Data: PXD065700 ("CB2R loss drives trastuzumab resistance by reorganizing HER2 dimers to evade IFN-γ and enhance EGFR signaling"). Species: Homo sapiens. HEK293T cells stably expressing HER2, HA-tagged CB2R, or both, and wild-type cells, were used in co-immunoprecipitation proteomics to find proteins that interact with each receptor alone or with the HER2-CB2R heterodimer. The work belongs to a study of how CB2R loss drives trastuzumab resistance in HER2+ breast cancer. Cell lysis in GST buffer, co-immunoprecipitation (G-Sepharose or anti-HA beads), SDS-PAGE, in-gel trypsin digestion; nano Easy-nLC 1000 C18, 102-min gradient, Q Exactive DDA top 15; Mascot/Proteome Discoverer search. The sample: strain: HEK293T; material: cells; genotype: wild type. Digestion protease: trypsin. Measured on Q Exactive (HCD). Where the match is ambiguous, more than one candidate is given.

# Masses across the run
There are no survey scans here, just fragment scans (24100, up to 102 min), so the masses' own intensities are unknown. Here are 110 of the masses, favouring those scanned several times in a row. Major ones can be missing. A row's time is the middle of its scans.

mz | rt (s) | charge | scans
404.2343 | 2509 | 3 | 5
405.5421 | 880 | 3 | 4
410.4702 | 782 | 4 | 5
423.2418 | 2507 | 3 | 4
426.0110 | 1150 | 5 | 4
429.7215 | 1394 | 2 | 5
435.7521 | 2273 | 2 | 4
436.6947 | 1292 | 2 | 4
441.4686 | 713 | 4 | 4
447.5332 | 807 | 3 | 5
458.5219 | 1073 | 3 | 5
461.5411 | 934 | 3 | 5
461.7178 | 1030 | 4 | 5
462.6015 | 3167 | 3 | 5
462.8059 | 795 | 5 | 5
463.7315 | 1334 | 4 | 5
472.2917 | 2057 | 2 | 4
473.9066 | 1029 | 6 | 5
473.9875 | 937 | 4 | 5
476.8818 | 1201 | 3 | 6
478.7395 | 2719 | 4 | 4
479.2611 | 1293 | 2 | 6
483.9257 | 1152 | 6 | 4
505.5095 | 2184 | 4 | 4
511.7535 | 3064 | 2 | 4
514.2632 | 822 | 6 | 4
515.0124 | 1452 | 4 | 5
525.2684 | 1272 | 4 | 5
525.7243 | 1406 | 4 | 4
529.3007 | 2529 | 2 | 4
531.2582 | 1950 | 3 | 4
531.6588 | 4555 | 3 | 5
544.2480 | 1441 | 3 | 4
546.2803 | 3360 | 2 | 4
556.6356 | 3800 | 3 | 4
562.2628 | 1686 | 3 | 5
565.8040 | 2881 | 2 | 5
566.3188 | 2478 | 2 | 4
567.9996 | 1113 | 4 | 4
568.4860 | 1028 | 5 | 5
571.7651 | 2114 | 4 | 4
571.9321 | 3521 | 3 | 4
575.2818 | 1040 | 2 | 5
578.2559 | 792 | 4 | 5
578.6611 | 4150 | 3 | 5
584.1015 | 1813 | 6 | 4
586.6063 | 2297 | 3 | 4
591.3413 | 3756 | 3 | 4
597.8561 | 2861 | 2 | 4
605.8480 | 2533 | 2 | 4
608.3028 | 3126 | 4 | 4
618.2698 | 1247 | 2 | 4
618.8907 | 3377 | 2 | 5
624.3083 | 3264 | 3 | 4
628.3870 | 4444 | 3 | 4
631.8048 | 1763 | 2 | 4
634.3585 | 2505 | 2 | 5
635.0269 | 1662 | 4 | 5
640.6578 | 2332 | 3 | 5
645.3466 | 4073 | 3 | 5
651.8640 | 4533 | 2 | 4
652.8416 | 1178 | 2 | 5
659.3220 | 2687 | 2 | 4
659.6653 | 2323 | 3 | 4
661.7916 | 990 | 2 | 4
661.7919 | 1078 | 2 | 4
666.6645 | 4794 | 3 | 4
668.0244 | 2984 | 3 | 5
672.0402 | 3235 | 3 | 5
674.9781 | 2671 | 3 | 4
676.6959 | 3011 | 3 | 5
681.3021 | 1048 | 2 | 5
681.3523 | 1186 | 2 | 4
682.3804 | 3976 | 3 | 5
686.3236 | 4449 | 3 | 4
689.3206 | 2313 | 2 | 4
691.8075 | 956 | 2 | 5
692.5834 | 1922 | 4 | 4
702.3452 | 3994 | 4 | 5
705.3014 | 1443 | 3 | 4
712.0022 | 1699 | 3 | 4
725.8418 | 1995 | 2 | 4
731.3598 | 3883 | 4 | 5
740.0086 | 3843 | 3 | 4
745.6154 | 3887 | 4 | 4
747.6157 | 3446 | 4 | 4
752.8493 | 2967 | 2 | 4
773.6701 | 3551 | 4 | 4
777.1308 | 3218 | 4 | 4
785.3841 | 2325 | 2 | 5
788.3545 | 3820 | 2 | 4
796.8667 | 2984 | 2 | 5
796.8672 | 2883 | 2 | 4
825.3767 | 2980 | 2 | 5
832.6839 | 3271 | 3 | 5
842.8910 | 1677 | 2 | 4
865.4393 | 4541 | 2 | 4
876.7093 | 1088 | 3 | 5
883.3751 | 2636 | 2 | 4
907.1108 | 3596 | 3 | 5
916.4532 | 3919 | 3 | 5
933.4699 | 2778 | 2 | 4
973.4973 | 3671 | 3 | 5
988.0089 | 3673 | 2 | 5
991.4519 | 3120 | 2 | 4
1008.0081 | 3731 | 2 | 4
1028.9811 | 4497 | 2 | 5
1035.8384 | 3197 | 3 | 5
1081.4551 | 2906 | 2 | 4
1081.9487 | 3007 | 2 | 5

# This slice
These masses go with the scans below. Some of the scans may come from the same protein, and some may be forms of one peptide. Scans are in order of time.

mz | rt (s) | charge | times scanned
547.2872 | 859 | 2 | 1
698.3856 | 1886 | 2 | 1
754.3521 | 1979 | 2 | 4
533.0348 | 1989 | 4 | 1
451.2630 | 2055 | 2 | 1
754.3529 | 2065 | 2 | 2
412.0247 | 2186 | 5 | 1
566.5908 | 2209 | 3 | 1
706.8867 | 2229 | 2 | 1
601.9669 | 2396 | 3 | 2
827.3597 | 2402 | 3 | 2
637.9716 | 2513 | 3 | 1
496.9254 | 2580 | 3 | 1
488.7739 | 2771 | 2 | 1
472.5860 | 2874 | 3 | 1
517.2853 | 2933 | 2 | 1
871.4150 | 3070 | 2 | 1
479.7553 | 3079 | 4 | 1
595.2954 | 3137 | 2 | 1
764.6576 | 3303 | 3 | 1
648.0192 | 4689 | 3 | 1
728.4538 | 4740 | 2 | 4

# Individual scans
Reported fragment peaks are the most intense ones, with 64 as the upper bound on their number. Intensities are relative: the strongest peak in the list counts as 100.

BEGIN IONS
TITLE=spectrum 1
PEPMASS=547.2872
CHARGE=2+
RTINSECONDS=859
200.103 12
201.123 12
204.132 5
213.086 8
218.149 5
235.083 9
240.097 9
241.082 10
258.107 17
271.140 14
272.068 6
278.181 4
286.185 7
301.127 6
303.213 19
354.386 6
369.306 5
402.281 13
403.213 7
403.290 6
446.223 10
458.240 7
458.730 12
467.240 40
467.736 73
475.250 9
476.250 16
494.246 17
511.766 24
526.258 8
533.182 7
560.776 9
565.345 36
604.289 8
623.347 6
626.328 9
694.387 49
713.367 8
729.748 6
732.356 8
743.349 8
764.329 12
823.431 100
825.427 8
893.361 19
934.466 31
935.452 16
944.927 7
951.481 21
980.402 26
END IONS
Marked peaks: 303.21 (y(2)), 402.28 (y(3)), 565.35 (y(4)), 694.39 (y(5)), 823.43 (y(6)), 951.48 (y(7)), 476.25 (y(7)++), 511.77 (y(8)++), 271.14 (b(3)), 286.19 (y(2)-NH3), 403.21 (y(6)-H2O++), 934.47 (y(7)-NH3), 467.24 (y(7)-H2O++), 467.74 (y(7)-NH3++), 200.10 (int(AQ)), 240.10 (int(QE-H2O)), 258.11 (int(QE))
ID: AAQEEYVKR (prob. 99%)

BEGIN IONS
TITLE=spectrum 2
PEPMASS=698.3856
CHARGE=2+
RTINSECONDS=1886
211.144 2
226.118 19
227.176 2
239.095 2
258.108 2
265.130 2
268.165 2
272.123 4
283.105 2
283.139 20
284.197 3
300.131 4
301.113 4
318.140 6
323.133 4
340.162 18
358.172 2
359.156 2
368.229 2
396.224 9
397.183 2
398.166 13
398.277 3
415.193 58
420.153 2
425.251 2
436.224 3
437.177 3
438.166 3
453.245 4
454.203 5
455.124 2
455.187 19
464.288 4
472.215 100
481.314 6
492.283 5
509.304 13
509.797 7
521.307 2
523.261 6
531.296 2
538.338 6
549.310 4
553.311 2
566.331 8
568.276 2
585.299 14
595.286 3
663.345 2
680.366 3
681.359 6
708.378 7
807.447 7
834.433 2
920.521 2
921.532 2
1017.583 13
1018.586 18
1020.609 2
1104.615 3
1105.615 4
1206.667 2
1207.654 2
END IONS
Marked peaks: -
ID: none found

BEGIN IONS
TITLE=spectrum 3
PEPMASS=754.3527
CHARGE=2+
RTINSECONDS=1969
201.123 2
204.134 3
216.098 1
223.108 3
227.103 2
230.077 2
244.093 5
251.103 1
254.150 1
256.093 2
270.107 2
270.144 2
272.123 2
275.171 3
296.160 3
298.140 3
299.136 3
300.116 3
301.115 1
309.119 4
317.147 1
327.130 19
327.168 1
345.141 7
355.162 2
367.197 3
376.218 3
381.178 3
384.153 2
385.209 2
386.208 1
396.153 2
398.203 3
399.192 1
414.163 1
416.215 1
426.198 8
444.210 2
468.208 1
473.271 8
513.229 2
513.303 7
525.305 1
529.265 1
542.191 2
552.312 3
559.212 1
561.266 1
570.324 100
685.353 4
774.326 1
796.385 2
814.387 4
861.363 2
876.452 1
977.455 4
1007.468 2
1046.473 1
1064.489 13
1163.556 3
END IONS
Marked peaks: -
ID: unidentified

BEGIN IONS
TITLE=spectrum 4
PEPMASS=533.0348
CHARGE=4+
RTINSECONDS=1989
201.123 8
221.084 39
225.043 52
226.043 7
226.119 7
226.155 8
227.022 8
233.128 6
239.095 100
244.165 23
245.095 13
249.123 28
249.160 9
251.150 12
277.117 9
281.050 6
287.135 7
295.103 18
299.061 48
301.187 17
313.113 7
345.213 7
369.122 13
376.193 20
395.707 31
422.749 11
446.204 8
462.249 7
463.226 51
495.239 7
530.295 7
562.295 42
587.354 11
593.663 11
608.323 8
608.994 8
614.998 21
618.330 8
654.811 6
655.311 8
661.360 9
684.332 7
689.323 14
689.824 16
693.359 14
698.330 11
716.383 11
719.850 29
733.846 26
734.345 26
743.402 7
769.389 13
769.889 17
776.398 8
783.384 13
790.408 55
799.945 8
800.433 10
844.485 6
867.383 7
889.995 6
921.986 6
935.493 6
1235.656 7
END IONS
Marked peaks: 244.17 (y(2)), 587.35 (y(5)), 716.38 (y(6)), 844.49 (y(7)), 422.75 (y(7)++), 1235.66 (y(10)), 618.33 (y(10)++), 743.40 (y(12)++), 799.95 (y(13)++), 921.99 (y(15)++), 615.00 (y(15)+++), 287.14 (b(3)), 226.16 (y(2)-H2O), 890.00 (y(15)-CH4SO++)
ID: TGQPM[+15.9949]IHIYLDKETGK[+57.0215]PK (prob. 30%); else TGQPM[+15.9949]IHIYLDKE[+57.0215]TGKPK (prob. 5%)
Too few site-determining ions to place the modification firmly.

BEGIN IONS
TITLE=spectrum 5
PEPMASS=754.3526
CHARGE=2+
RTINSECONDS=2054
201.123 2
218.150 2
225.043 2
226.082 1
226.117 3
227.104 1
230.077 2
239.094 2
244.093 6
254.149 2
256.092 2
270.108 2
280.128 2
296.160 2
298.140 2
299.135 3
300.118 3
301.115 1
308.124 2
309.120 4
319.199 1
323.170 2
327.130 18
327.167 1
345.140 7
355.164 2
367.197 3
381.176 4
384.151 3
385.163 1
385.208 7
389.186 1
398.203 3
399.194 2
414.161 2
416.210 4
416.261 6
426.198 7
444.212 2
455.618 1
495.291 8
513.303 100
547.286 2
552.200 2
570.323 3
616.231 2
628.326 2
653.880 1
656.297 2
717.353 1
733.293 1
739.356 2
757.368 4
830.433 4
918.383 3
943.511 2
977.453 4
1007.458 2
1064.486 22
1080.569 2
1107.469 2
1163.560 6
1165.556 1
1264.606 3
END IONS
Marked peaks: 218.15 (y(2)), 319.20 (y(3)), 513.30 (y(5)), 628.33 (y(6)), 977.45 (y(8)), 1064.49 (y(9)), 1163.56 (y(10)), 1264.61 (y(11)), 244.09 (b(3)), 345.14 (b(4)), 444.21 (b(5)), 201.12 (y(2)-NH3), 495.29 (y(5)-H2O), 399.19 (y(7)-NH3++), 226.08 (b(3)-H2O), 327.13 (b(4)-H2O), 426.20 (b(5)-H2O), 296.16 (int(PPT)), 367.20 (int(PPTA))
ID: GDATVSYE[+57.0215]DPPTAK (prob. 35%)

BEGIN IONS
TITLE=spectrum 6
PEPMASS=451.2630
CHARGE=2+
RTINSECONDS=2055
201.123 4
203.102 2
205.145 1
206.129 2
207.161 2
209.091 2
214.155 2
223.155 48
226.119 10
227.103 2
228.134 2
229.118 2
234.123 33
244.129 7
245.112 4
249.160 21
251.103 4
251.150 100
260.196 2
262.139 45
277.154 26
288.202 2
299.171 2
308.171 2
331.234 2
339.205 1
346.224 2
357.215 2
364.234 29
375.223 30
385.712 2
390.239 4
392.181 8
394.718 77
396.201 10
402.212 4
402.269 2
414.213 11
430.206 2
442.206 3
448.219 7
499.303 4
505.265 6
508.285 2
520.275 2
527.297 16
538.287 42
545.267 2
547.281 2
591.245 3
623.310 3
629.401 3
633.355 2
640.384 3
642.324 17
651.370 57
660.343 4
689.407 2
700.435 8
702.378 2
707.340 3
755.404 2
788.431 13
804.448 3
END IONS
Marked peaks: 262.14 (y(2)), 375.22 (y(3)), 538.29 (y(4)), 651.37 (y(5)), 788.43 (y(6)), 394.72 (y(6)++), 251.15 (b(2)), 364.23 (b(3)), 527.30 (b(4)), 640.38 (b(5)), 755.40 (b(6)), 244.13 (y(2)-H2O), 245.11 (y(2)-NH3), 357.22 (y(3)-H2O), 520.28 (y(4)-H2O), 633.36 (y(5)-H2O), 385.71 (y(6)-H2O++), 346.22 (b(3)-H2O), 223.16 (a(2)), 499.30 (a(4)), 201.12 (int(LD-CO)), 229.12 (int(LD)), 249.16 (int(IY-CO)), 277.15 (int(IY)), 390.24 (int(IYL)), 392.18 (int(YLD)), 414.21 (int(HIY)), 505.27 (int(IYLD))
ID: IHIYLDK (prob. 99%)

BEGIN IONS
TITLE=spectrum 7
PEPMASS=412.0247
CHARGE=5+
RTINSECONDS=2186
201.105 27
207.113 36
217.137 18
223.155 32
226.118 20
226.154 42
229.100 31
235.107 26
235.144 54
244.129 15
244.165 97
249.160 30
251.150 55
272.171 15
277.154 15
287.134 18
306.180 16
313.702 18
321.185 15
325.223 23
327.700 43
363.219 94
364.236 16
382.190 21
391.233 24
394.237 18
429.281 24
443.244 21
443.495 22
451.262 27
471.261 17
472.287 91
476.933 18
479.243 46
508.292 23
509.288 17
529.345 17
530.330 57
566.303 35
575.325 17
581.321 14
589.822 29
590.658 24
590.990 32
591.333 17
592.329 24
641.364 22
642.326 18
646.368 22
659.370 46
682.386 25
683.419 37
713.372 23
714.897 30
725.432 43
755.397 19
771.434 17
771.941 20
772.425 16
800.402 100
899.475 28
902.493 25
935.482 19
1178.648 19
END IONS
Marked peaks: 244.17 (y(2)), 429.28 (y(4)), 530.33 (y(5)), 659.37 (y(6)), 394.24 (y(7)++), 902.49 (y(8)), 508.29 (y(9)++), 1178.65 (y(10)), 589.82 (y(10)++), 646.37 (y(11)++), 714.90 (y(12)++), 476.93 (y(12)+++), 771.43 (y(13)++), 590.66 (y(15)+++), 287.13 (b(3)), 226.15 (y(2)-H2O), 641.36 (y(6)-H2O), 321.19 (y(6)-H2O++), 364.24 (int(IHI)), 382.19 (int(MIH)), 479.24 (int(PMIH)), 592.33 (int(PMIHI)), 590.99 (y(15)+++ isotope), 771.94 (y(13)++ isotope)
ID: TGQPMIHIYLDKETGKPK (prob. 99%)
Likely interfering peptide: VAYVSFGPHAGK [z=3] - 566.30 (y(6)), 713.37 (y(7)), 800.40 (y(8)), 899.48 (y(9))

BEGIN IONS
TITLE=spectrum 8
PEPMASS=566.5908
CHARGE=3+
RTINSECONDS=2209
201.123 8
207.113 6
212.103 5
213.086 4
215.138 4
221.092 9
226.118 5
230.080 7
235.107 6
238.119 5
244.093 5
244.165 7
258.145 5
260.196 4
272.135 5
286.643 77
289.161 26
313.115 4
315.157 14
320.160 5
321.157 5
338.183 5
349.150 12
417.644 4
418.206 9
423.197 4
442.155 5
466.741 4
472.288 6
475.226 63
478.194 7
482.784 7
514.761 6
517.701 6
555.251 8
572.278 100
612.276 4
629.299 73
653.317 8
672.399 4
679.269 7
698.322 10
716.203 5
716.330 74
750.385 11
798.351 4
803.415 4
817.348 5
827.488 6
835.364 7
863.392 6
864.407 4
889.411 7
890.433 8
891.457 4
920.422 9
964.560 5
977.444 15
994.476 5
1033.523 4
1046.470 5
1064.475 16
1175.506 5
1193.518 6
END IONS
Marked peaks: 289.16 (y(2)), 418.21 (y(3)), 475.23 (y(4)), 238.12 (y(4)++), 572.28 (y(5)), 286.64 (y(5)++), 629.30 (y(6)), 315.16 (y(6)++), 716.33 (y(7)), 863.39 (y(8)), 920.42 (y(9)), 977.44 (y(10)), 1064.48 (y(11)), 1193.52 (y(12)), 320.16 (b(3)), 835.36 (b(9)), 272.14 (y(2)-NH3), 555.25 (y(5)-NH3), 612.28 (y(6)-NH3), 698.32 (y(7)-H2O), 423.20 (y(8)-H2O++), 1046.47 (y(11)-H2O), 1175.51 (y(12)-H2O), 817.35 (b(9)-H2O), 207.11 (int(FS-CO)), 212.10 (int(GPG)), 221.09 (int(YG)), 235.11 (int(FS)), 244.09 (int(EN)), 349.15 (int(YGQ)), 478.19 (int(YGQE))
ID: GVYGQESGGFSGPGENR (prob. 99%)

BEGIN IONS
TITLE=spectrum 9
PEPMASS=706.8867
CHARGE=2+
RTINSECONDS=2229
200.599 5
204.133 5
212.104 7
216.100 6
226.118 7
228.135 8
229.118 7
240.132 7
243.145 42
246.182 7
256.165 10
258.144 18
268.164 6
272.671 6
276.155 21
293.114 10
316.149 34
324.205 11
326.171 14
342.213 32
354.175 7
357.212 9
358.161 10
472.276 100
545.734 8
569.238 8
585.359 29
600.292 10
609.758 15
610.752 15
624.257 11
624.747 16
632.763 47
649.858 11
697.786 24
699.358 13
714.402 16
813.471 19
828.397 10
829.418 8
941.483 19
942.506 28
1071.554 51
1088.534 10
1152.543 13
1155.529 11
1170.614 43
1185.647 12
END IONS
Marked peaks: 276.16 (y(2)), 472.28 (y(4)), 585.36 (y(5)), 714.40 (y(6)), 813.47 (y(7)), 942.51 (y(8)), 1071.55 (y(9)), 1170.61 (y(10)), 649.86 (y(11)++), 243.15 (b(2)), 342.21 (b(3)), 600.29 (b(5)), 699.36 (b(6)), 828.40 (b(7)), 941.48 (b(8)), 258.14 (y(2)-H2O), 357.21 (y(3)-H2O), 226.12 (b(2)-NH3), 324.21 (b(3)-H2O), 229.12 (int(VE)), 326.17 (int(PVE)), 358.16 (int(VEE))
ID: [+57.0215]-GKVEEVELPVEK (prob. 85%)

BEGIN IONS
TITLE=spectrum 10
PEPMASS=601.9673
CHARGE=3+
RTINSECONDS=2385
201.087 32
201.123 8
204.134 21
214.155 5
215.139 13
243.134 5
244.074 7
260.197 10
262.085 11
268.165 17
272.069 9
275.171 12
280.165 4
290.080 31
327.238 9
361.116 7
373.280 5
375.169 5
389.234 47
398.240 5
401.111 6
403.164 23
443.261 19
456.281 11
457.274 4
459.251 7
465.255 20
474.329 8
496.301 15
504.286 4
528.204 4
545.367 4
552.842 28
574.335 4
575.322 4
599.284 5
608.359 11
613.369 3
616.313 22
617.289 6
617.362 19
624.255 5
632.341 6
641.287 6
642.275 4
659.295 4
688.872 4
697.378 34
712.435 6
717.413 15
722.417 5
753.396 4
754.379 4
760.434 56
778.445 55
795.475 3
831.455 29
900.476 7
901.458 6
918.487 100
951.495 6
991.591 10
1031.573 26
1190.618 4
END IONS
Marked peaks: -
ID: no reliable match

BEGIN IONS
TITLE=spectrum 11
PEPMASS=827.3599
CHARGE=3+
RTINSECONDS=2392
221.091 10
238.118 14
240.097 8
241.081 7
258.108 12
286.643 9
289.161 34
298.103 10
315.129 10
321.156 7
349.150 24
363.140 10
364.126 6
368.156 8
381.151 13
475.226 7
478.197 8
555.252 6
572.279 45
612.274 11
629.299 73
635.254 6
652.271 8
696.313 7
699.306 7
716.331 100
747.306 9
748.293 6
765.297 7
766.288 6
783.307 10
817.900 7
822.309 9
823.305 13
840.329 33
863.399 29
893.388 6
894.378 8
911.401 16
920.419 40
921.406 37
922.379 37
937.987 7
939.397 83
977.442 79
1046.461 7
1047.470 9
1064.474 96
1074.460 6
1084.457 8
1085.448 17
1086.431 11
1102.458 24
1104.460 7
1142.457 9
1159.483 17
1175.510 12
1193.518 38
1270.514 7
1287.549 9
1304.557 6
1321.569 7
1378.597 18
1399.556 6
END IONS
Compared with scan 8, this peptide measures about 782.31 Da heavier. Recurring here: that scan's y(5)++, y(6), y(7), y(8), y(9), y(10), y(11) and y(12). Shifted by that mass: that scan's b(3) to 1102.46 (b(10) here).
Marked peaks: 289.16 (y(2)), 475.23 (y(4)), 238.12 (y(4)++), 572.28 (y(5)), 286.64 (y(5)++), 629.30 (y(6)), 716.33 (y(7)), 863.40 (y(8)), 920.42 (y(9)), 977.44 (y(10)), 1064.47 (y(11)), 1193.52 (y(12)), 1321.57 (y(13)), 1378.60 (y(14)), 381.15 (b(3)), 652.27 (b(6)), 783.31 (b(7)), 840.33 (b(8)), 939.40 (b(9)), 1102.46 (b(10)), 1159.48 (b(11)), 1287.55 (b(12)), 555.25 (y(5)-NH3), 612.27 (y(6)-NH3), 699.31 (y(7)-NH3), 1046.46 (y(11)-H2O), 1175.51 (y(12)-H2O), 1304.56 (y(13)-NH3), 363.14 (b(3)-H2O), 364.13 (b(3)-NH3), 765.30 (b(7)-H2O), 766.29 (b(7)-NH3), 823.31 (b(8)-NH3), 922.38 (b(9)-NH3), 1084.46 (b(10)-H2O), 1142.46 (b(11)-NH3), 1270.51 (b(12)-NH3), 1399.56 (b(13)-NH3), 911.40 (a(9)), 1074.46 (a(10)), 221.09 (int(YG)), 240.10 (int(QE-H2O)), 258.11 (int(QE)), 315.13 (int(GQE)), 349.15 (int(YGQ)), 1047.47 (y(11)-H2O isotope)
ID: QDHPSSMGVYGQESGGFSGPGENR (prob. 99%)

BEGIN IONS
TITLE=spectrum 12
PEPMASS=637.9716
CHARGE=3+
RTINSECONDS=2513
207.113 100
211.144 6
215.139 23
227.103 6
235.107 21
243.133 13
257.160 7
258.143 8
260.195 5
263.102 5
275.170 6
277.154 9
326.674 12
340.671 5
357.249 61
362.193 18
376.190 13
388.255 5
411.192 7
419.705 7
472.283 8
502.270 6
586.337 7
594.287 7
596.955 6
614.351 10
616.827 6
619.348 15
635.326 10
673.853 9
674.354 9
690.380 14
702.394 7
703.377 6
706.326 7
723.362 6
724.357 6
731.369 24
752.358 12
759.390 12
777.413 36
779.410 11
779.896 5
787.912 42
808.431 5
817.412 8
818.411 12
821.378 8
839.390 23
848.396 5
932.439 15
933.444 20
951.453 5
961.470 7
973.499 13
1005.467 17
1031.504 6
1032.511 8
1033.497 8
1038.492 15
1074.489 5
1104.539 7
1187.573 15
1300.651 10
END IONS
Marked peaks: -
ID: no reliable match

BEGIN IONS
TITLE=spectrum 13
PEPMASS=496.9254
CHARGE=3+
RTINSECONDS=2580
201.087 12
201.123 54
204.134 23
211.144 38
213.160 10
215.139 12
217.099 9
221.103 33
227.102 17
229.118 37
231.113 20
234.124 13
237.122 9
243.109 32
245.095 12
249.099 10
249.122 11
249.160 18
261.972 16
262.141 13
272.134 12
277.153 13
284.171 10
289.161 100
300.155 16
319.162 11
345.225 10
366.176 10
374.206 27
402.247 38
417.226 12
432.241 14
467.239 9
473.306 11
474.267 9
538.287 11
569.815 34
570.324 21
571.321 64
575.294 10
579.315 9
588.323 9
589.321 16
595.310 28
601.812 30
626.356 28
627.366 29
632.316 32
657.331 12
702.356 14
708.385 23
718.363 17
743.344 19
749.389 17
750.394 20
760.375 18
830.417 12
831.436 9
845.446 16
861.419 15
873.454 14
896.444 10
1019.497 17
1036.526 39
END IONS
Marked peaks: 204.13 (y(1)), 319.16 (y(2)), 432.24 (y(3)), 595.31 (y(4)), 708.39 (y(5)), 845.45 (y(6)), 601.81 (y(9)++), 569.82 (y(9)-CH4SO++), 657.33 (y(10)-NH3++), 366.18 (b(4)-H2O)
ID: TGQPM[+15.9949]IHIYLDK[+57.0215] (prob. 25%); else TGQPM[+15.9949]IHIYLD[+57.0215]K (prob. 15%)
Too few site-determining ions to place the modification firmly.

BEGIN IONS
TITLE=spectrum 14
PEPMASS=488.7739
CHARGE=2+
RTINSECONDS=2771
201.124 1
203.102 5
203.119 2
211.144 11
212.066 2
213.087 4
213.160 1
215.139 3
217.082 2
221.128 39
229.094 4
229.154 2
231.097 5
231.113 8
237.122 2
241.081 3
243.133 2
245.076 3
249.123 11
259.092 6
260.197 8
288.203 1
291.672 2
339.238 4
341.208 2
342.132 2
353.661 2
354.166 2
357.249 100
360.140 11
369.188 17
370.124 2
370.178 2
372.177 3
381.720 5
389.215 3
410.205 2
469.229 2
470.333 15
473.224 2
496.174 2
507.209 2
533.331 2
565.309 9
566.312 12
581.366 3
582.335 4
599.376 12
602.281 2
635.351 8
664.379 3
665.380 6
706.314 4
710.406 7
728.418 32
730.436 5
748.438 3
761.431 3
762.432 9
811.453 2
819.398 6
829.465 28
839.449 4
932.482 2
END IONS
Marked peaks: 260.20 (y(2)), 357.25 (y(3)), 470.33 (y(4)), 599.38 (y(5)), 728.42 (y(6)), 829.47 (y(7)), 249.12 (b(2)), 507.21 (b(4)), 339.24 (y(3)-H2O), 581.37 (y(5)-H2O), 710.41 (y(6)-H2O), 811.45 (y(7)-H2O), 231.11 (b(2)-H2O), 602.28 (b(5)-H2O), 221.13 (a(2)), 203.10 (int(TE-CO)), 211.14 (int(IP)), 213.09 (int(TE-H2O)), 215.14 (int(EI-CO)), 231.10 (int(TE)), 241.08 (int(EE-H2O)), 243.13 (int(EI)), 259.09 (int(EE)), 342.13 (int(TEE-H2O)), 354.17 (int(EEI-H2O)), 360.14 (int(TEE)), 372.18 (int(EEI)), 469.23 (int(EEIP)), 473.22 (int(TEEI))
ID: FTEEIPLK (prob. 99%)

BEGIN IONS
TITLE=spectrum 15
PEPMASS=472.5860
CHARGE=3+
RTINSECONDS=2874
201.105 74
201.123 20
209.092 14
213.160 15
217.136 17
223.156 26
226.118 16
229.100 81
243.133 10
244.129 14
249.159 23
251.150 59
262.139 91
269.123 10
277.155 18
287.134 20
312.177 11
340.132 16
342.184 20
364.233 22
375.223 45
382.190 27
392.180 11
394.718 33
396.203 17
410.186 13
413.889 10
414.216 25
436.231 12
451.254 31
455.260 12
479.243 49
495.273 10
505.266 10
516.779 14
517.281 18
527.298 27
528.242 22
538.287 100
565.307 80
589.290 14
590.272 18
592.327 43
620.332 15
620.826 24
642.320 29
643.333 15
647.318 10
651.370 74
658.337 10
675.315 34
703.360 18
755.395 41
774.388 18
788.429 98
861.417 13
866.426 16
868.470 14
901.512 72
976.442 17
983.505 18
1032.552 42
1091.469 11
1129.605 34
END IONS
Relative to scan 6, the neutral mass is about 514.22 Da heavier. Shared peaks include scan 6's y(2), y(3), y(4), y(5), y(6) and y(6)++.
Marked peaks: 262.14 (y(2)), 375.22 (y(3)), 538.29 (y(4)), 651.37 (y(5)), 788.43 (y(6)), 394.72 (y(6)++), 901.51 (y(7)), 1032.55 (y(8)), 516.78 (y(8)++), 1129.61 (y(9)), 565.31 (y(9)++), 287.13 (b(3)), 244.13 (y(2)-H2O), 620.33 (y(10)-H2O++), 620.83 (y(10)-NH3++), 269.12 (b(3)-H2O), 201.11 (int(PM-CO)), 223.16 (int(IH-CO)), 226.12 (int(QP)), 229.10 (int(PM)), 249.16 (int(IY-CO)), 251.15 (int(IH)), 277.16 (int(IY)), 342.18 (int(PMI)), 364.23 (int(IHI)), 382.19 (int(MIH)), 392.18 (int(YLD)), 414.22 (int(HIY)), 479.24 (int(PMIH)), 495.27 (int(MIHI)), 505.27 (int(IYLD)), 527.30 (int(IHIY)), 592.33 (int(PMIHI)), 517.28 (y(8)++ isotope)
ID: TGQPMIHIYLDK (prob. 99%)

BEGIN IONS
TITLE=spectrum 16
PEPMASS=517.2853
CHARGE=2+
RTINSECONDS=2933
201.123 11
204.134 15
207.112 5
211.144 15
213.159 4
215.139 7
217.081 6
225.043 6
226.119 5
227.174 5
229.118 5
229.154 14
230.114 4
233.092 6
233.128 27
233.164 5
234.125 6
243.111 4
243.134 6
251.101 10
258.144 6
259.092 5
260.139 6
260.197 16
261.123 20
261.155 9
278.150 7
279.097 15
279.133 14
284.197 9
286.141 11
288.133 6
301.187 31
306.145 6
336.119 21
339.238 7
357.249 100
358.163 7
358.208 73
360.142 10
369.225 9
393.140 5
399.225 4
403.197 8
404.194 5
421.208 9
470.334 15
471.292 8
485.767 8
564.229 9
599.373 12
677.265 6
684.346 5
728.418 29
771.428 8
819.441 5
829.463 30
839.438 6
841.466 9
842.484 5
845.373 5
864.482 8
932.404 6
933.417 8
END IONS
Compared with scan 14, the neutral mass is about 57.02 Da heavier. Shared peaks include scan 14's y(2), y(3), y(4), y(5), y(6) and y(7). Moved by the same mass: scan 14's b(2) to 306.15, b(4) to 564.23.
Marked peaks: 260.20 (y(2)), 357.25 (y(3)), 470.33 (y(4)), 599.37 (y(5)), 728.42 (y(6)), 829.46 (y(7)), 306.15 (b(2)), 564.23 (b(4)), 339.24 (y(3)-H2O), 288.13 (b(2)-H2O), 278.15 (a(2)), 360.14 (int(TEE))
ID: [+57.0215]-FTEEIPLK (prob. 90%)

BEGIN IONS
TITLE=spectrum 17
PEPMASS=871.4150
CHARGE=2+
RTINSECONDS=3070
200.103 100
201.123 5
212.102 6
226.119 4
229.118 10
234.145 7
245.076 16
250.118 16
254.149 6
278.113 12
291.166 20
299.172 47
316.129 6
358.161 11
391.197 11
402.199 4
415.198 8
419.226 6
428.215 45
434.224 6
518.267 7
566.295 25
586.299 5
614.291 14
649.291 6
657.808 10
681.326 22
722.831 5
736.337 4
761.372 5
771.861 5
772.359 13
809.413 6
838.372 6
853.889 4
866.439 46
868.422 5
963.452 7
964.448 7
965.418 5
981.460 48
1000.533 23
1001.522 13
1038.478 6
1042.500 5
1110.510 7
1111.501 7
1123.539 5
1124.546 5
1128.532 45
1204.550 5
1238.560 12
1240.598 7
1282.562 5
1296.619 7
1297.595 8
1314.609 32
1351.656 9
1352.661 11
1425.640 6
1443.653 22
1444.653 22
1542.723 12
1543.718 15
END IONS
Marked peaks: 234.15 (y(2)), 291.17 (y(3)), 419.23 (y(4)), 566.30 (y(5)), 681.33 (y(6)), 809.41 (y(7)), 866.44 (y(8)), 981.46 (y(9)), 1128.53 (y(10)), 1314.61 (y(11)), 657.81 (y(11)++), 1443.65 (y(12)), 1542.72 (y(13)), 771.86 (y(13)++), 200.10 (b(2)), 299.17 (b(3)), 428.22 (b(4)), 614.29 (b(5)), 402.20 (y(4)-NH3), 963.45 (y(9)-H2O), 964.45 (y(9)-NH3), 1110.51 (y(10)-H2O), 1111.50 (y(10)-NH3), 1297.60 (y(11)-NH3), 649.29 (y(11)-NH3++), 1425.64 (y(12)-H2O), 586.30 (a(5)), 201.12 (int(VE-CO)), 229.12 (int(VE)), 316.13 (int(EW)), 391.20 (int(KDF)), 415.20 (int(VEW)), 1444.65 (y(12) isotope), 1543.72 (y(13) isotope)
ID: [+57.0215]-AAVEWFDGKDFQGSK (prob. 75%)

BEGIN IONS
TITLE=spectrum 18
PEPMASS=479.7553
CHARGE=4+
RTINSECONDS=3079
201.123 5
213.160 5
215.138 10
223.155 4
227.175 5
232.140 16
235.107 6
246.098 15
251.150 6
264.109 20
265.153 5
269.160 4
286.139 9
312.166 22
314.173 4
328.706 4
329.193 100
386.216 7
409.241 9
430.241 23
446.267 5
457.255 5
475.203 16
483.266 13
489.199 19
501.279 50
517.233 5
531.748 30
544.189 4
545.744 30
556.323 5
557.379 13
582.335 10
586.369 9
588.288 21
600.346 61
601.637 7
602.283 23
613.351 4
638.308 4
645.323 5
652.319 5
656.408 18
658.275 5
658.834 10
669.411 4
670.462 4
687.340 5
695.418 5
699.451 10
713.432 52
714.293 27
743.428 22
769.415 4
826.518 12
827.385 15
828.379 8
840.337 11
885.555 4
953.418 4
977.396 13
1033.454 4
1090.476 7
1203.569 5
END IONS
Marked peaks: -
ID: no reliable match

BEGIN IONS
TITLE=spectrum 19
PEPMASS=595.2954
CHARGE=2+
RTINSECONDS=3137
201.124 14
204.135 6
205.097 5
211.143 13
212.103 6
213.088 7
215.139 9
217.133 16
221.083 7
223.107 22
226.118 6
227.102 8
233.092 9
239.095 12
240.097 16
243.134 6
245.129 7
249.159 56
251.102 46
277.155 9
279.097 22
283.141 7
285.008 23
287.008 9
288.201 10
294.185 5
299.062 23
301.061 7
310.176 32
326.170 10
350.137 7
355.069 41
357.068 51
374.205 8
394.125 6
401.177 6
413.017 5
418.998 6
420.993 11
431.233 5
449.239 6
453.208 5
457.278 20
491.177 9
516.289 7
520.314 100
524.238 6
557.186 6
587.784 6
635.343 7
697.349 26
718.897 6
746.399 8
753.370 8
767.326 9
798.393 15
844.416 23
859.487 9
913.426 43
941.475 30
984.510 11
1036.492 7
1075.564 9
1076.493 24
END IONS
Marked peaks: 310.18 (y(2)), 520.31 (y(4)), 635.34 (y(5)), 913.43 (y(7)), 1076.49 (y(8)), 277.16 (b(2)), 767.33 (b(6)), 249.16 (a(2)), 326.17 (int(DPL)), 374.21 (int(PLY)), 394.13 (int(DYD)), 491.18 (int(DYDP)), 557.19 (int(YDYD))
ID: IYDYDPLYK (prob. 99%)

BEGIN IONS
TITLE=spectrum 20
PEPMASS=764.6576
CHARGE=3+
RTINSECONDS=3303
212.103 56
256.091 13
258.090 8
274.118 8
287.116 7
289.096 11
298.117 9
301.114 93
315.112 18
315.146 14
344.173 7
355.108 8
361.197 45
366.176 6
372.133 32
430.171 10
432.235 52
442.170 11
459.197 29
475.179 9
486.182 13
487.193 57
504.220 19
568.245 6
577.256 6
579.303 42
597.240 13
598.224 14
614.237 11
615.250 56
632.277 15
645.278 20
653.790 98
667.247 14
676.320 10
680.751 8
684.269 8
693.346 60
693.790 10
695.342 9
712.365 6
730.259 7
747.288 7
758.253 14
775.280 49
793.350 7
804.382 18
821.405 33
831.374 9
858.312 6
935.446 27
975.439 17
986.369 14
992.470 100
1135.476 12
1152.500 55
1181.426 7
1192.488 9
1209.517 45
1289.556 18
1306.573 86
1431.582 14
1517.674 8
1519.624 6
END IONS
Marked peaks: 361.20 (y(2)), 432.24 (y(3)), 579.30 (y(4)), 693.35 (y(5)), 821.41 (y(6)), 935.45 (y(7)), 992.47 (y(8)), 1152.50 (y(9)), 1209.52 (y(10)), 1306.57 (y(11)), 653.79 (y(11)++), 1517.67 (y(13)), 301.11 (b(3)), 487.19 (b(4)), 615.25 (b(5)), 775.28 (b(6)), 986.37 (b(8)), 344.17 (y(2)-NH3), 676.32 (y(5)-NH3), 804.38 (y(6)-NH3), 975.44 (y(8)-NH3), 1135.48 (y(9)-NH3), 568.25 (y(9)-NH3++), 1192.49 (y(10)-NH3), 1289.56 (y(11)-NH3), 645.28 (y(11)-NH3++), 597.24 (b(5)-H2O), 598.22 (b(5)-NH3), 758.25 (b(6)-NH3), 459.20 (a(4)), 747.29 (a(6)), 212.10 (int(PN)), 258.09 (int(C[+57.0215]P)), 289.10 (int(QC[+57.0215])), 315.11 (int(PGC[+57.0215])), 315.15 (int(WQ)), 366.18 (int(PNPG)), 372.13 (int(C[+57.0215]PN)), 430.17 (int(DWQ)), 475.18 (int(WQC[+57.0215])), 504.22 (int(NQNF)), 614.24 (int(PGC[+57.0215]GNQ))
ID: [+57.0215]-AGDWQC[+57.0215]PNPGC[+57.0215]GNQNFAWR (prob. 65%); else AGD[+57.0215]WQC[+57.0215]PNPGC[+57.0215]GNQNFAWR (prob. 5%)
Too few site-determining ions to place the modification firmly.

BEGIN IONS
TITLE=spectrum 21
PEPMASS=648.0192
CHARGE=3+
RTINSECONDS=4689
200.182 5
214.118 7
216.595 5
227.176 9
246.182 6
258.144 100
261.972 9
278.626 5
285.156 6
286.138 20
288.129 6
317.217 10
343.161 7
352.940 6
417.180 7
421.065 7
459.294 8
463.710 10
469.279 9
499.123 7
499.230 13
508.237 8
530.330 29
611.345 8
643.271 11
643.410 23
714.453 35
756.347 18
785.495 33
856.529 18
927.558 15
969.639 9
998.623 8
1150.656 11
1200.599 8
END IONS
Marked peaks: 246.18 (y(2)), 317.22 (y(3)), 459.29 (y(5)), 530.33 (y(6)), 643.41 (y(7)), 714.45 (y(8)), 785.50 (y(9)), 856.53 (y(10)), 927.56 (y(11)), 286.14 (b(2)), 343.16 (b(3)), 643.27 (b(6)), 756.35 (b(7)), 258.14 (a(2)), 214.12 (int(AAA)), 285.16 (int(GNL))
ID: [+57.0215]-DIGEGNLSTAAAAALAAAAVK (prob. 60%); else D[+57.0215]IGEGNLSTAAAAALAAAAVK (prob. 10%)
Too few site-determining ions to place the modification firmly.

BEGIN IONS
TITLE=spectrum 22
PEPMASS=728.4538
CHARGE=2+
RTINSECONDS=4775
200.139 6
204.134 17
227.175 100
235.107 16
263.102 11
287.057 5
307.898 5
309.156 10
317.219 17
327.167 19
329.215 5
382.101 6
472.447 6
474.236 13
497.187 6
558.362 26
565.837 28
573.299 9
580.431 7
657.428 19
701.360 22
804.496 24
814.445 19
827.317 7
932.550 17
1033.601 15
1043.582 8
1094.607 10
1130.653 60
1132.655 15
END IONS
Marked peaks: 204.13 (y(2)), 317.22 (y(3)), 558.36 (y(6)), 657.43 (y(7)), 329.22 (y(7)++), 804.50 (y(8)), 932.55 (y(9)), 1033.60 (y(10)), 1130.65 (y(11)), 565.84 (y(11)++), 227.18 (b(2)), 309.16 (int(PTQ-H2O)), 327.17 (int(PTQ)), 474.24 (int(PTQF)), 573.30 (int(PTQFV))
ID: ILVPTQFVGAIIGK (prob. 50%); else LLVPTQFVGAIIGK (prob. 50%)
I/L variants: identical fragment masses.

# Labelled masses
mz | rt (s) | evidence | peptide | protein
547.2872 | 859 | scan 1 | AAQEEYVKR | ALDOA
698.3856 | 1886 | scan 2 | unknown | -
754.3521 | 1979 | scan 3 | unknown | -
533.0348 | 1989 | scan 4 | TGQPM[+15.9949]IHIYLDKETGK[+57.0215]PK (only a guess) | EWSR1, if the peptide is right
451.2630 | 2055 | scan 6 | IHIYLDK | EWSR1
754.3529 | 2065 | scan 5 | GDATVSYE[+57.0215]DPPTAK (only a guess) | EWSR1, if the peptide is right
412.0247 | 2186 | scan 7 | TGQPMIHIYLDKETGKPK | EWSR1
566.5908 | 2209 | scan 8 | GVYGQESGGFSGPGENR | EWSR1
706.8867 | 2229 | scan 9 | [+57.0215]-GKVEEVELPVEK | PRMT1 (or a close relative)
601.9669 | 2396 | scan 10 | unknown | -
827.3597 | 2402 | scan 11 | QDHPSSMGVYGQESGGFSGPGENR | EWSR1
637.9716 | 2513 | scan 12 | unknown | -
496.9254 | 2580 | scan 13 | TGQPM[+15.9949]IHIYLDK[+57.0215] (only a guess) | EWSR1, if the peptide is right
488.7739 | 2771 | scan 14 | FTEEIPLK | IGF2BP3
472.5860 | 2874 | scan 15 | TGQPMIHIYLDK | EWSR1
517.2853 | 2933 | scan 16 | [+57.0215]-FTEEIPLK | IGF2BP3
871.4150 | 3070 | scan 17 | [+57.0215]-AAVEWFDGKDFQGSK (uncertain) | EWSR1, if the peptide is right
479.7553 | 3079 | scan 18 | unknown | -
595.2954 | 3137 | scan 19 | IYDYDPLYK | APOBEC3A (or a close relative)
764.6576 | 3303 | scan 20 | [+57.0215]-AGDWQC[+57.0215]PNPGC[+57.0215]GNQNFAWR (uncertain) | EWSR1, if the peptide is right
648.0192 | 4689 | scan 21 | [+57.0215]-DIGEGNLSTAAAAALAAAAVK (uncertain) | SMARCC2, if the peptide is right
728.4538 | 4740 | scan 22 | ILVPTQFVGAIIGK (I or L uncertain) | IGF2BP3 (or a close relative)

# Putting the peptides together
- Scans 6, 7, 8, 11 and 15: 5 peptides of RNA-binding protein EWS (EWSR1, Q01844). These scans cover residues 269-292 and 393-410 of its 656 residues. Scans 4, 5, 13, 17 and 20 may belong here too.
- Scans 14, 16 and 22: 2 peptides of Insulin-like growth factor 2 mRNA-binding protein 3 (IGF2BP3, O00425). These scans cover residues 200-213 and 273-280 of its 579 residues. 1 of the peptides could also come from a close relative.